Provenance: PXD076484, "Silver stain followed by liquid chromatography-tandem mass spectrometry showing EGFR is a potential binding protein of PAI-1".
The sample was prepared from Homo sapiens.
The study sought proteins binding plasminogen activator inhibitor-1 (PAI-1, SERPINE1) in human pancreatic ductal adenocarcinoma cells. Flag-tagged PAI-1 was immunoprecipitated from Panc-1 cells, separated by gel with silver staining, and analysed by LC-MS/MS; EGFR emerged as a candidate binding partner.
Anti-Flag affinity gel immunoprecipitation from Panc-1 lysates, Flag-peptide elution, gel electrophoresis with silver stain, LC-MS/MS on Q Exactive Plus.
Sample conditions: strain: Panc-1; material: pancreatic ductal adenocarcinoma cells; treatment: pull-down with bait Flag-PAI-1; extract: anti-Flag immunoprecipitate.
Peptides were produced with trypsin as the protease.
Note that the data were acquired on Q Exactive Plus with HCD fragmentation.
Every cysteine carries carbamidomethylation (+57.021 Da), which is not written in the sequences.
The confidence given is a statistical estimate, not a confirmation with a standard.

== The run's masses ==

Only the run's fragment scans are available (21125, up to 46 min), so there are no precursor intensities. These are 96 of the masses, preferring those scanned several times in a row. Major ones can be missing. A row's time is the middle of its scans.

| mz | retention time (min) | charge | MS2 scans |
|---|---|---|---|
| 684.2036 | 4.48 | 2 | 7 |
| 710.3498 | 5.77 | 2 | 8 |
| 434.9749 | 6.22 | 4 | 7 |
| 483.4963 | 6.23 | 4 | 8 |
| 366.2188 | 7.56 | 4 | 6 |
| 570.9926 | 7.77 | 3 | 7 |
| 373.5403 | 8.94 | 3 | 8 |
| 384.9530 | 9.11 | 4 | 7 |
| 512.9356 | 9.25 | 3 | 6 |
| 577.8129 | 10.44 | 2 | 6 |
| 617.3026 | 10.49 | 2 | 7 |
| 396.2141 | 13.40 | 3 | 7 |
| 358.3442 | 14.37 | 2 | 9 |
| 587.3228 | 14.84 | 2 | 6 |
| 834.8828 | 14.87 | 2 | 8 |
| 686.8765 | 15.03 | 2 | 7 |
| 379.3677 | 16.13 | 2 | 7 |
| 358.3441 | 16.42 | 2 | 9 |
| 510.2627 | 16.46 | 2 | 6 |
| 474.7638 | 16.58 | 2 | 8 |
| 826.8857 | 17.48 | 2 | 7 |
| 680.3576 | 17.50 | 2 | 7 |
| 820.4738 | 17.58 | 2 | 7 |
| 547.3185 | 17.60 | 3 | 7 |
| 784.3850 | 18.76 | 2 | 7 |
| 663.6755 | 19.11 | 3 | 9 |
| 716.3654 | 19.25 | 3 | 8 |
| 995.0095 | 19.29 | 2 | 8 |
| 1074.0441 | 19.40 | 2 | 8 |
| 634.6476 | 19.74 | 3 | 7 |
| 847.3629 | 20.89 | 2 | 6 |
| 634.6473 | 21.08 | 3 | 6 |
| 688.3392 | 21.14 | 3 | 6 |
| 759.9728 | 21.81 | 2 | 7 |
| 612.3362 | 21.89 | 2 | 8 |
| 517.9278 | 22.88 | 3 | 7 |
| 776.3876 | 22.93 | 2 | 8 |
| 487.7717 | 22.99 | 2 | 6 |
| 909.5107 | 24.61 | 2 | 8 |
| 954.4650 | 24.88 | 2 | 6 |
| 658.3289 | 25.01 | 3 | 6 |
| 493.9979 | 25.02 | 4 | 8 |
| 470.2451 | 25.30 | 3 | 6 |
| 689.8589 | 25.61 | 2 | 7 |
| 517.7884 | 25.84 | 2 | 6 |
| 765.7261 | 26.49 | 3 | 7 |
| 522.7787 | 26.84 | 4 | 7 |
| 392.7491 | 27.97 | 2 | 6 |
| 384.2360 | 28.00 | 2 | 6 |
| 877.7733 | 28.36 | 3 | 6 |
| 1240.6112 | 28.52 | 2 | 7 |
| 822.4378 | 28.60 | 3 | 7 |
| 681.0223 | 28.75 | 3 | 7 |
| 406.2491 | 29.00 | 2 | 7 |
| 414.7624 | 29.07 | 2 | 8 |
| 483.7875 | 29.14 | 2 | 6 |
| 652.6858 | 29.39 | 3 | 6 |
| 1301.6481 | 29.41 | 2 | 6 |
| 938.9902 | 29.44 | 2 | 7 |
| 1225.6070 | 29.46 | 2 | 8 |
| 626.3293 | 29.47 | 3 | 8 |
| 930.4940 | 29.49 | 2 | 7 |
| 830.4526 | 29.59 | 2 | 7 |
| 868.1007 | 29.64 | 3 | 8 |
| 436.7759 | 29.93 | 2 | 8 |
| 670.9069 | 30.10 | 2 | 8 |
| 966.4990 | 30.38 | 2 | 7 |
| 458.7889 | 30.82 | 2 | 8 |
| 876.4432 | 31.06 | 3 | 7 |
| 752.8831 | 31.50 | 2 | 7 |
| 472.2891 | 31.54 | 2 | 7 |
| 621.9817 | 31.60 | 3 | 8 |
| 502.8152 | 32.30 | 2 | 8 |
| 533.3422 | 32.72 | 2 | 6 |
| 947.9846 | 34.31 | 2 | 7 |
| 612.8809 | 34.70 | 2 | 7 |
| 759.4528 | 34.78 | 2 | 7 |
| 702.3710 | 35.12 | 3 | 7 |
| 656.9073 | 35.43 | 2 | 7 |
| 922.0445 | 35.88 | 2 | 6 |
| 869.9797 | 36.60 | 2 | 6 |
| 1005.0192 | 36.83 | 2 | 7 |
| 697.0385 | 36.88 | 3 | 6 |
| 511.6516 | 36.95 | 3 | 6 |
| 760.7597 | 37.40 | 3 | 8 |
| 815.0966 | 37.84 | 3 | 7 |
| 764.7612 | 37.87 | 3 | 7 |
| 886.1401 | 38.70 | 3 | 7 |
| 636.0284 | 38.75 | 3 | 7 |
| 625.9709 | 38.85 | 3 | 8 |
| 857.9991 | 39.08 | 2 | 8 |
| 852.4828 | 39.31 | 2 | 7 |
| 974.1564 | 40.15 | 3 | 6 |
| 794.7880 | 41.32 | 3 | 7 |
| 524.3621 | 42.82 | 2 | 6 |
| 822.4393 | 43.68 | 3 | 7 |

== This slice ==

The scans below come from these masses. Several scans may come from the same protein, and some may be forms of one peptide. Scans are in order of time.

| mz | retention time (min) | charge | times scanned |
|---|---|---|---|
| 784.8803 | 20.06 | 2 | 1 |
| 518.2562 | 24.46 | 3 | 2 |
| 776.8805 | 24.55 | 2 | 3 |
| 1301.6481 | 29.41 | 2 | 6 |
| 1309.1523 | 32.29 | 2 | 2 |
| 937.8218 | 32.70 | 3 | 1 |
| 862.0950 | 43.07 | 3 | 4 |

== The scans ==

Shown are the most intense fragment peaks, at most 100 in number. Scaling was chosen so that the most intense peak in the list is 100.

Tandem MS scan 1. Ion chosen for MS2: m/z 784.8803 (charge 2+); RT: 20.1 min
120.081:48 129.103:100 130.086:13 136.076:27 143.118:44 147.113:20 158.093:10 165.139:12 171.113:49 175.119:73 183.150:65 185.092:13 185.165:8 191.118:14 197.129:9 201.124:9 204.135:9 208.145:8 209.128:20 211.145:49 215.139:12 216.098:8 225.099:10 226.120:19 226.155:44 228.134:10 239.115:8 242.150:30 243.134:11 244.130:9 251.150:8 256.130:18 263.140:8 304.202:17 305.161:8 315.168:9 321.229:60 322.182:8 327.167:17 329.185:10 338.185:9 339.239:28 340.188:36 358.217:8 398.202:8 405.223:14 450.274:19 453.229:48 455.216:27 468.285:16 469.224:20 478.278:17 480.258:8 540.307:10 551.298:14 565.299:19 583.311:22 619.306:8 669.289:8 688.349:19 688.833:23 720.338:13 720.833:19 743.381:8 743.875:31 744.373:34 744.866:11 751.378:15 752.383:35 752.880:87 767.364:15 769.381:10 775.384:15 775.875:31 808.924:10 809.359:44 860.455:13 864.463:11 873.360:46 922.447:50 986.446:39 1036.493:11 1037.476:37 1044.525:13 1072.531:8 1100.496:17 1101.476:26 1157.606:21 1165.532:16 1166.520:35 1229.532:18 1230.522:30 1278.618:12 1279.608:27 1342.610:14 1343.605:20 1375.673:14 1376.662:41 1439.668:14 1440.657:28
Fragment assignments: 175.12 y1 +R | 322.18 y2 +F | 453.23 y3 +M | 873.36 y7 | 986.45 y8 +L | 1101.48 y9 +N[+0.9840] | 1230.52 y10 +E | 1343.61 y11 +L | 1440.66 y12 +P | 720.83 y12 2+ | 226.16 b2 +KP | 339.24 b3 +L | 468.29 b4 +E | 583.31 b5 +N[+0.9840] | 158.09 y1-NH3 | 305.16 y2-NH3 | 809.36 y7-CH4SO | 922.45 y8-CH4SO | 1037.48 y9-CH4SO | 1166.52 y10-CH4SO | 1279.61 y11-CH4SO | 1376.66 y12-CH4SO | 688.83 y12-CH4SO 2+ | 208.15 b2-H2O | 209.13 b2-NH3 | 321.23 b3-H2O | 450.27 b4-H2O | 565.30 b5-H2O | 340.19 b6-NH3 2+ | 752.88 precursor-CH4SO 2+ | 775.88 precursor-H2O 2+ | 455.22 int(PLEN[+0.9840]) | 120.08 F immonium
Match: KPLEN[+0.9840]LGM[+15.9949]TDMFR
Confidence in the match: 0.80
Other contenders: KPLEN[+0.9840]LGMTDM[+15.9949]FR (confidence 0.15)
Localization is not certain.
Protein: Plasminogen activator inhibitor 1 (SERPINE1, P05121)

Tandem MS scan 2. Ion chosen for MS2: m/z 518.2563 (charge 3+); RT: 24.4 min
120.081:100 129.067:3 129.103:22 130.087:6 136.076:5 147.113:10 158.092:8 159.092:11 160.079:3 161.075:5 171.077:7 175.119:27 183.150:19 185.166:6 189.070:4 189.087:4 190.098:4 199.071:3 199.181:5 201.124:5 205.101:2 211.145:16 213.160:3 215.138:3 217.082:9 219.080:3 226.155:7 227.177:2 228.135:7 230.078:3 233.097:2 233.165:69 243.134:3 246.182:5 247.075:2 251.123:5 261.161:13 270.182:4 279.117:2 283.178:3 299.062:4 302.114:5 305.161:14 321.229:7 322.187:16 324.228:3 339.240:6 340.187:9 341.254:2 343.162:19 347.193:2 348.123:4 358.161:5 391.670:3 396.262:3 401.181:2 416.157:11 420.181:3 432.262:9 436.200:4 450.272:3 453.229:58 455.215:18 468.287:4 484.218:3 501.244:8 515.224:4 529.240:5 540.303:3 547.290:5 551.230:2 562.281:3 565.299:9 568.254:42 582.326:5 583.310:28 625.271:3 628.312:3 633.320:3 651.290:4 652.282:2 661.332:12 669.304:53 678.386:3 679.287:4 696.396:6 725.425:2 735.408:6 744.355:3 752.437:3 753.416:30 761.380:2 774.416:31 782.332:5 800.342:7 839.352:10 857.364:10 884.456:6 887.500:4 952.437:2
Fragment assignments: 175.12 y1 +R | 322.19 y2 +F | 453.23 y3 +M | 568.25 y4 +D | 669.30 y5 +T | 800.34 y6 +M | 857.36 y7 +G | 226.16 b2 +KP | 339.24 b3 +L | 468.29 b4 +E | 583.31 b5 +N[+0.9840] | 696.40 b6 +L | 753.42 b7 +G | 884.46 b8 +M | 158.09 y1-NH3 | 305.16 y2-NH3 | 436.20 y3-NH3 | 551.23 y4-NH3 | 651.29 y5-H2O | 652.28 y5-NH3 | 782.33 y6-H2O | 391.67 y6-H2O 2+ | 839.35 y7-H2O | 420.18 y7-H2O 2+ | 952.44 y8-H2O | 321.23 b3-H2O | 450.27 b4-H2O | 565.30 b5-H2O | 678.39 b6-H2O | 340.19 b6-NH3 2+ | 735.41 b7-H2O | 725.43 a7 | 161.08 int(GM-CO) | 183.15 int(PL-CO) | 189.07 int(GM) | 189.09 int(TD-CO) | 199.07 int(TD-H2O) | 205.10 int(MT-CO) | 211.15 int(PL) | 215.14 int(LE-CO) | 217.08 int(TD) | 219.08 int(DM-CO) | 233.10 int(MT) | 243.13 int(LE) | 247.08 int(DM) | 251.12 int(MF-CO) | 279.12 int(MF) | 348.12 int(MTD) | 358.16 int(LEN[+0.9840]) | 455.22 int(PLEN[+0.9840]) | 120.08 F immonium
Match: KPLEN[+0.9840]LGMTDMFR
Confidence in the match: 0.98
Protein: Plasminogen activator inhibitor 1 (SERPINE1, P05121)

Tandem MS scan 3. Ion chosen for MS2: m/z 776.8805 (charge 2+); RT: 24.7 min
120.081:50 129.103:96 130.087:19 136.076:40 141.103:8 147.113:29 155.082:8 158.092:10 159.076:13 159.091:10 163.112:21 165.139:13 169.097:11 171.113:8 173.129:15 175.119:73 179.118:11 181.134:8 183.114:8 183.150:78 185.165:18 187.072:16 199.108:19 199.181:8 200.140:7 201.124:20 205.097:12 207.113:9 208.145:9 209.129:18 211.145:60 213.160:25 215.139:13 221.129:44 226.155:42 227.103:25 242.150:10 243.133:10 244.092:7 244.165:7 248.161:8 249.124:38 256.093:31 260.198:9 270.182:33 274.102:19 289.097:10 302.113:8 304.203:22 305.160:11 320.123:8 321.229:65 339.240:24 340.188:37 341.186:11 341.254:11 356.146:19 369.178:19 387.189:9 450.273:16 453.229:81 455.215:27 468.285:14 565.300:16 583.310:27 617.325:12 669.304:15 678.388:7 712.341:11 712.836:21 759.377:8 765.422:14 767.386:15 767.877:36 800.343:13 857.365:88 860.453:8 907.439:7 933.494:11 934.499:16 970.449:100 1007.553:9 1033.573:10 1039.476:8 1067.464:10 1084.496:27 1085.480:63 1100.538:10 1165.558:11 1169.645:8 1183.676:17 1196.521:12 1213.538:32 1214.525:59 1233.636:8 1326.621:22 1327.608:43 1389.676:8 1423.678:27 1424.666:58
Same neutral mass as scan 2, at another charge and at about the same time. Recurring here: scan 2's b3, b4, b5, y1, y3, y5, y6 and y7.
Fragment assignments: 175.12 y1 +R | 453.23 y3 +MF | 669.30 y5 +TD | 800.34 y6 +M | 857.37 y7 +G | 970.45 y8 +L | 1085.48 y9 +N[+0.9840] | 1214.53 y10 +E | 1327.61 y11 +L | 1424.67 y12 +P | 712.84 y12 2+ | 226.16 b2 +KP | 339.24 b3 +L | 468.29 b4 +E | 583.31 b5 +N[+0.9840] | 1100.54 b10 | 158.09 y1-NH3 | 305.16 y2-NH3 | 1067.46 y9-H2O | 1196.52 y10-H2O | 208.15 b2-H2O | 209.13 b2-NH3 | 321.23 b3-H2O | 450.27 b4-H2O | 565.30 b5-H2O | 678.39 b6-H2O | 340.19 b6-NH3 2+ | 767.88 precursor-H2O 2+ | 171.11 int(LG) | 183.15 int(PL-CO) | 211.15 int(PL) | 215.14 int(LE-CO) | 243.13 int(LE) | 455.22 int(PLEN[+0.9840]) | 120.08 F immonium
Match: KPLEN[+0.9840]LGMTDMFR
Confidence in the match: 0.99
Protein: Plasminogen activator inhibitor 1 (SERPINE1, P05121)

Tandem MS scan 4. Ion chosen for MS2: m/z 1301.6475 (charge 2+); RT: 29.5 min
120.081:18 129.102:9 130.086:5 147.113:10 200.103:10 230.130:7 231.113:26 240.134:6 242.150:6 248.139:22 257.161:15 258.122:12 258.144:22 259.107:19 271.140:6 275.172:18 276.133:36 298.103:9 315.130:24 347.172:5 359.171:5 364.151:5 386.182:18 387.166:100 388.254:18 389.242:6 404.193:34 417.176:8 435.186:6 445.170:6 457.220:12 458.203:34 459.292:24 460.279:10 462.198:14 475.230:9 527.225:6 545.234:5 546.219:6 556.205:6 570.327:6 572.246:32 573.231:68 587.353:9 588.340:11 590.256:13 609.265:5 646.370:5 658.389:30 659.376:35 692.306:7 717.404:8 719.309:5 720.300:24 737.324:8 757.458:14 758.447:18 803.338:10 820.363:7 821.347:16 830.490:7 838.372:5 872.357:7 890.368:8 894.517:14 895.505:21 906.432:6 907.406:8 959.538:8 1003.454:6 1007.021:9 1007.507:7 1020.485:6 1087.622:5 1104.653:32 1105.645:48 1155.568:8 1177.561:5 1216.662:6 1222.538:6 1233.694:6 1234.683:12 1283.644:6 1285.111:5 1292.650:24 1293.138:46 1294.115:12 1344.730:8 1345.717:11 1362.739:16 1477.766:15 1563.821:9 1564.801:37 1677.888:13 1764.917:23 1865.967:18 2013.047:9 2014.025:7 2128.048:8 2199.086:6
Fragment assignments: 147.11 y1 +K | 275.17 y2 +Q | 388.25 y3 +L | 459.29 y4 +A | 588.34 y5 +Q[+0.9840] | 659.38 y6 +A | 758.45 y7 +V | 895.51 y8 +H | 1105.65 y10 +PL | 1234.68 y11 +E | 1362.74 y12 +Q | 1477.77 y13 +D | 1564.80 y14 +S | 1677.89 y15 +L | 1764.92 y16 +S | 1865.97 y17 +T | 2013.05 y18 +F | 1007.02 y18 2+ | 2128.05 y19 +D | 2199.09 y20 +A | 276.13 b2 +QF | 404.19 b3 +Q | 475.23 b4 +A | 590.26 b5 +D | 737.32 b6 +F | 838.37 b7 +T | 129.10 y1-H2O | 130.09 y1-NH3 | 257.16 y2-H2O | 258.14 y2-NH3 | 1216.66 y11-H2O | 1344.73 y12-H2O | 1345.72 y12-NH3 | 258.12 b2-H2O | 259.11 b2-NH3 | 386.18 b3-H2O | 387.17 b3-NH3 | 457.22 b4-H2O | 458.20 b4-NH3 | 572.25 b5-H2O | 573.23 b5-NH3 | 719.31 b6-H2O | 720.30 b6-NH3 | 820.36 b7-H2O | 821.35 b7-NH3 | 907.41 b8-H2O | 1020.49 b9-H2O | 1222.54 b11-H2O | 1155.57 b21-H2O 2+ | 248.14 a2 | 1292.65 precursor-H2O 2+ | 1293.14 precursor-NH3 2+ | 200.10 int(QA) | 242.15 int(LQ) | 315.13 int(QAD) | 347.17 int(FQA) | 364.15 int(DFT) | 435.19 int(ADFT) | 462.20 int(FQAD) | 120.08 F immonium
Match: QFQADFTSLSDQEPLHVAQ[+0.9840]ALQK
Confidence in the match: 0.55
Other contenders: QFQADFTSLSDQ[+0.9840]EPLHVAQALQK (confidence 0.20)
Localization is not certain.
Protein: Plasminogen activator inhibitor 1 (SERPINE1, P05121), if the peptide is right

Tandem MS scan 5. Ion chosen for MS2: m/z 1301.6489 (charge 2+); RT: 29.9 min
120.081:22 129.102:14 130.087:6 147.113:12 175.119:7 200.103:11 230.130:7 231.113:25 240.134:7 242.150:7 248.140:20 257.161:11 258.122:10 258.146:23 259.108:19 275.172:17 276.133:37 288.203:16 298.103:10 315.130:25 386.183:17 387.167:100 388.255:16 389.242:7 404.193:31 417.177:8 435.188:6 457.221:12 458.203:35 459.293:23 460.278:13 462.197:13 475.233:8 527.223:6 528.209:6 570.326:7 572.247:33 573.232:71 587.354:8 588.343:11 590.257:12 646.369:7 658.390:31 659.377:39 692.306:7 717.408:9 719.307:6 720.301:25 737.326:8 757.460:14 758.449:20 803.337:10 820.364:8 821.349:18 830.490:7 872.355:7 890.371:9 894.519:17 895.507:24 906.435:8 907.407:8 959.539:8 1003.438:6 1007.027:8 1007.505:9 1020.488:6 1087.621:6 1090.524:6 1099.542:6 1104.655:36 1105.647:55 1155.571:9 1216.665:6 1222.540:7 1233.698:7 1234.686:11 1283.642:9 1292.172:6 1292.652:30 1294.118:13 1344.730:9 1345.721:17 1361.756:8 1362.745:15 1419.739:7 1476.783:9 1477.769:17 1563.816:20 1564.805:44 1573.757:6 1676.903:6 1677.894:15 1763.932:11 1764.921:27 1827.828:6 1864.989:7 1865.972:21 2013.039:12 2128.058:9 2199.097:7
Fragment assignments: 147.11 y1 +K | 275.17 y2 +Q | 388.26 y3 +L | 459.29 y4 +A | 588.34 y5 +Q[+0.9840] | 659.38 y6 +A | 758.45 y7 +V | 895.51 y8 +H | 1105.65 y10 +PL | 1234.69 y11 +E | 1362.75 y12 +Q | 1477.77 y13 +D | 1564.81 y14 +S | 1677.89 y15 +L | 1764.92 y16 +S | 1865.97 y17 +T | 2013.04 y18 +F | 1007.03 y18 2+ | 2128.06 y19 +D | 2199.10 y20 +A | 276.13 b2 +QF | 404.19 b3 +Q | 475.23 b4 +A | 590.26 b5 +D | 737.33 b6 +F | 129.10 y1-H2O | 130.09 y1-NH3 | 257.16 y2-H2O | 258.15 y2-NH3 | 1216.67 y11-H2O | 1344.73 y12-H2O | 1345.72 y12-NH3 | 258.12 b2-H2O | 259.11 b2-NH3 | 386.18 b3-H2O | 387.17 b3-NH3 | 457.22 b4-H2O | 458.20 b4-NH3 | 572.25 b5-H2O | 573.23 b5-NH3 | 719.31 b6-H2O | 720.30 b6-NH3 | 820.36 b7-H2O | 821.35 b7-NH3 | 907.41 b8-H2O | 1020.49 b9-H2O | 1222.54 b11-H2O | 1827.83 b16-NH3 | 1155.57 b21-H2O 2+ | 248.14 a2 | 1292.65 precursor-H2O 2+ | 200.10 int(QA) | 242.15 int(LQ) | 315.13 int(QAD) | 435.19 int(ADFT) | 462.20 int(FQAD) | 120.08 F immonium
Match: QFQADFTSLSDQEPLHVAQ[+0.9840]ALQK
Confidence in the match: 0.80
Other contenders: QFQADFTSLSDQ[+0.9840]EPLHVAQALQK (confidence 0.05)
Localization is not certain.
Protein: Plasminogen activator inhibitor 1 (SERPINE1, P05121)

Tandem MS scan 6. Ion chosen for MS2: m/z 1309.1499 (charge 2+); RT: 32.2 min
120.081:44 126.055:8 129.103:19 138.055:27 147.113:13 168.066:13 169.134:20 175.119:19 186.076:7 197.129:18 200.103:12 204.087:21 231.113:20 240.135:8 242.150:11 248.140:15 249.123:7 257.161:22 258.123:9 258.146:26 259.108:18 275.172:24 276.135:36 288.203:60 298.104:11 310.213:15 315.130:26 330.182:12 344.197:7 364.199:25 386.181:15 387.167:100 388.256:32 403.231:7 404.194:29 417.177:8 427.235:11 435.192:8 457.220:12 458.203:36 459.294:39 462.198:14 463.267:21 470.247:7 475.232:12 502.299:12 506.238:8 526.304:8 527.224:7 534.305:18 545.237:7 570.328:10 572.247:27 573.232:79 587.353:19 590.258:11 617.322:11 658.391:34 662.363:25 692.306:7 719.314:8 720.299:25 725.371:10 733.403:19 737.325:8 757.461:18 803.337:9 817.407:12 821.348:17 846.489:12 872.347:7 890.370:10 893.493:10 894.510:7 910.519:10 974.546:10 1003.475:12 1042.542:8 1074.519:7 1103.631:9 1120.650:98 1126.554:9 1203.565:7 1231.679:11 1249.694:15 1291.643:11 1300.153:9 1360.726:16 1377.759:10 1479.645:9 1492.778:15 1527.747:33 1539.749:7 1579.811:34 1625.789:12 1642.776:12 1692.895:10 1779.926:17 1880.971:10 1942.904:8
Fragment assignments: 147.11 y1 +K | 275.17 y2 +Q | 388.26 y3 +L | 459.29 y4 +A | 587.35 y5 +Q | 658.39 y6 +A | 757.46 y7 +V | 910.52 y8 +H[+15.9949] | 1120.65 y10 +PL | 1249.69 y11 +E | 1377.76 y12 +Q | 1492.78 y13 +D | 1579.81 y14 +S | 1692.90 y15 +L | 1779.93 y16 +S | 1880.97 y17 +T | 276.14 b2 +QF | 404.19 b3 +Q | 475.23 b4 +A | 590.26 b5 +D | 737.33 b6 +F | 129.10 y1-H2O | 257.16 y2-H2O | 258.15 y2-NH3 | 570.33 y5-NH3 | 893.49 y8-NH3 | 1103.63 y10-NH3 | 1231.68 y11-H2O | 1360.73 y12-NH3 | 258.12 b2-H2O | 259.11 b2-NH3 | 386.18 b3-H2O | 387.17 b3-NH3 | 457.22 b4-H2O | 458.20 b4-NH3 | 572.25 b5-H2O | 573.23 b5-NH3 | 719.31 b6-H2O | 720.30 b6-NH3 | 821.35 b7-NH3 | 1479.65 b13-H2O | 248.14 a2 | 1300.15 precursor-H2O 2+ | 200.10 int(QA) | 231.11 int(FT-H2O) | 242.15 int(LQ) | 249.12 int(FT) | 315.13 int(QAD) | 364.20 int(PLH[+15.9949]) | 435.19 int(ADFT) | 462.20 int(FQAD) | 463.27 int(PLH[+15.9949]V) | 534.31 int(PLH[+15.9949]VA) | 662.36 int(PLH[+15.9949]VAQ) | 120.08 F immonium
Match: QFQADFTSLSDQEPLH[+15.9949]VAQALQK
Confidence in the match: 0.70
Other contenders: QFQADFTSLSDQEP[+15.9949]LHVAQALQK (confidence 0.05)
Localization is not certain.
Protein: Plasminogen activator inhibitor 1 (SERPINE1, P05121), if the peptide is right

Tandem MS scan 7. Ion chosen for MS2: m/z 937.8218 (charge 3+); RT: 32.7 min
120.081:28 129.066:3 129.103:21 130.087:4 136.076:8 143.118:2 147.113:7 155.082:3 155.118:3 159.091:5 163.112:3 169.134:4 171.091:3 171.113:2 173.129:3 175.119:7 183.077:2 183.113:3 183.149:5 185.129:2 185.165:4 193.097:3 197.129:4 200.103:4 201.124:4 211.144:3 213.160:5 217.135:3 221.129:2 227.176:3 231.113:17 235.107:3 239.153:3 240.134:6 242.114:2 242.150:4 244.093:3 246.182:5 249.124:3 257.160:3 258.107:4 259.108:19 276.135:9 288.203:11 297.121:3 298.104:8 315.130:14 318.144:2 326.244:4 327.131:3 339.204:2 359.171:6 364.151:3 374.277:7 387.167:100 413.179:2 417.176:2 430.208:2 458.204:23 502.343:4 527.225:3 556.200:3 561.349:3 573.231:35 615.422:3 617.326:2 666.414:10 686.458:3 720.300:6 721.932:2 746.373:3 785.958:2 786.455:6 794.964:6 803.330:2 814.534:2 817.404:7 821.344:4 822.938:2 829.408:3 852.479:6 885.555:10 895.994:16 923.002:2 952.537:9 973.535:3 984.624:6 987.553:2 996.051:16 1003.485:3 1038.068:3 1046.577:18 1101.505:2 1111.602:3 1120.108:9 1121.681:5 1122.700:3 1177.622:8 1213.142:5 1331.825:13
Fragment assignments: 147.11 y1 +K | 246.18 y2 +V | 374.28 y3 +K | 615.42 y5 +LQ | 686.46 y6 +A | 885.56 y8 +AQ | 984.62 y9 +V | 1121.68 y10 +H | 561.35 y10 2+ | 1331.83 y12 +PL | 666.41 y12 2+ | 794.96 y14 2+ +QE | 852.48 y15 2+ +D | 895.99 y16 2+ +S | 952.54 y17 2+ +L | 996.05 y18 2+ +S | 1046.58 y19 2+ +T | 1120.11 y20 2+ +F | 1177.62 y21 2+ +D | 1213.14 y22 2+ +A | 259.11 b2 +[-17.0265]-QF | 387.17 b3 +Q | 458.20 b4 +A | 573.23 b5 +D | 720.30 b6 +F | 821.34 b7 +T | 129.10 y1-H2O | 130.09 y1-NH3 | 721.93 y13-H2O 2+ | 785.96 y14-H2O 2+ | 786.46 y14-NH3 2+ | 1038.07 y19-NH3 2+ | 1111.60 y20-NH3 2+ | 556.20 b5-NH3 | 231.11 a2 | 359.17 a3 | 430.21 a4 | 143.12 int(VA-CO) | 171.11 int(VA) | 173.13 int(SL-CO) | 183.11 int(SL-H2O) | 183.15 int(PL-CO) | 185.13 int(AL) | 200.10 int(QA) | 201.12 int(SL) | 211.14 int(PL) | 221.13 int(FT-CO) | 242.15 int(LQ) | 244.09 int(DQ) | 249.12 int(FT) | 257.16 int(QK) | 258.11 int(QE) | 276.14 int(FQ) | 315.13 int(QAD) | 364.15 int(DFT) | 120.08 F immonium
Match: [-17.0265]-QFQADFTSLSDQEPLHVAQALQKVK
Confidence in the match: 0.90
Protein: Plasminogen activator inhibitor 1 (SERPINE1, P05121)

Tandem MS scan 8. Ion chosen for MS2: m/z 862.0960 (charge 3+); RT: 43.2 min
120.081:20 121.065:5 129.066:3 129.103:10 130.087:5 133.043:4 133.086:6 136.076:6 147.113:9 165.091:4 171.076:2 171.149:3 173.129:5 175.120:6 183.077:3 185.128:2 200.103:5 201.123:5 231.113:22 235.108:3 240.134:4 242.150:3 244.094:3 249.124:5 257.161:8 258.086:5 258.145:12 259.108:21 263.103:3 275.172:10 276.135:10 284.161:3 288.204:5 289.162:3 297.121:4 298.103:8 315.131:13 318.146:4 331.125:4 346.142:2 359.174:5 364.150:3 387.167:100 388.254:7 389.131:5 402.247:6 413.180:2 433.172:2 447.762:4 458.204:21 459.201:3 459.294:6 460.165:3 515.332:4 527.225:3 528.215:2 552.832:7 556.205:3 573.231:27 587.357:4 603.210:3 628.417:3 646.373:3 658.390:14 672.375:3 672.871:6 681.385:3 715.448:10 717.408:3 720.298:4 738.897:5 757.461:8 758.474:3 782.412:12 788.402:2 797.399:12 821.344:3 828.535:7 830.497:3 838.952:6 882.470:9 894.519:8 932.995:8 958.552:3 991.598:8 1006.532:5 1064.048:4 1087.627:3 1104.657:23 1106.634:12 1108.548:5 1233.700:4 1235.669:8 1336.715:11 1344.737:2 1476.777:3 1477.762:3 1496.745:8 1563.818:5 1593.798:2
Relative to scan 7, the neutral mass is about 227.18 Da lighter. Recurring here: that scan's b2, b3, b4, b5, b6, b7 and y1. Moved by the same mass, divided by the ion's charge: that scan's y5 to 388.25 (y3 here), y8 to 658.39 (y6 here), y9 to 757.46 (y7 here), y10 to 894.52 (y8 here), y10 2+ to 447.76 (y8 2+ here).
Fragment assignments: 147.11 y1 +K | 275.17 y2 +Q | 388.25 y3 +L | 459.29 y4 +A | 587.36 y5 +Q | 658.39 y6 +A | 757.46 y7 +V | 894.52 y8 +H | 447.76 y8 2+ | 1104.66 y10 +PL | 552.83 y10 2+ | 1233.70 y11 +E | 681.39 y12 2+ +Q | 1476.78 y13 +D | 738.90 y13 2+ | 1563.82 y14 +S | 782.41 y14 2+ | 838.95 y15 2+ +L | 882.47 y16 2+ +S | 933.00 y17 2+ +T | 1006.53 y18 2+ +F | 1064.05 y19 2+ +D | 259.11 b2 +[-17.0265]-QF | 387.17 b3 +Q | 458.20 b4 +A | 573.23 b5 +D | 720.30 b6 +F | 821.34 b7 +T | 129.10 y1-H2O | 130.09 y1-NH3 | 257.16 y2-H2O | 258.15 y2-NH3 | 1087.63 y10-NH3 | 1344.74 y12-NH3 | 672.38 y12-H2O 2+ | 672.87 y12-NH3 2+ | 556.21 b5-NH3 | 231.11 a2 | 359.17 a3 | 173.13 int(SL-CO) | 185.13 int(AL) | 200.10 int(QA) | 201.12 int(SL) | 235.11 int(DF-CO) | 242.15 int(LQ) | 244.09 int(DQ) | 249.12 int(FT) | 263.10 int(DF) | 276.14 int(FQ) | 315.13 int(QAD) | 331.13 int(SDQ) | 346.14 int(DFT-H2O) | 364.15 int(DFT) | 646.37 int(PLHVAQ) | 120.08 F immonium
Match: [-17.0265]-QFQADFTSLSDQEPLHVAQALQK
Confidence in the match: 0.99
Protein: Plasminogen activator inhibitor 1 (SERPINE1, P05121)

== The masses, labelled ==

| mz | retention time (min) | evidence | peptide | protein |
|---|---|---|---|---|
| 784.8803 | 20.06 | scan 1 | KPLEN[+0.9840]LGM[+15.9949]TDMFR (site uncertain) | SERPINE1 |
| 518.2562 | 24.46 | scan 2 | KPLEN[+0.9840]LGMTDMFR | SERPINE1 |
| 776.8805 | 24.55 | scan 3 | KPLEN[+0.9840]LGMTDMFR | SERPINE1 |
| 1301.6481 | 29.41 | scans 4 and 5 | QFQADFTSLSDQEPLHVAQ[+0.9840]ALQK (site uncertain) | SERPINE1 |
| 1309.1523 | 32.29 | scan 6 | QFQADFTSLSDQEPLH[+15.9949]VAQALQK (uncertain) | SERPINE1, if the peptide is right |
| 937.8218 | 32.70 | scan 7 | [-17.0265]-QFQADFTSLSDQEPLHVAQALQKVK | SERPINE1 |
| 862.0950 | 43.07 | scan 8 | [-17.0265]-QFQADFTSLSDQEPLHVAQALQK | SERPINE1 |

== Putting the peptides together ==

- Scans 1, 2, 3, 5, 7 and 8: 3 peptides of Plasminogen activator inhibitor 1 (SERPINE1, P05121). These scans cover residues 311-348 of its 402 residues. Scans 4 and 6 may belong here too.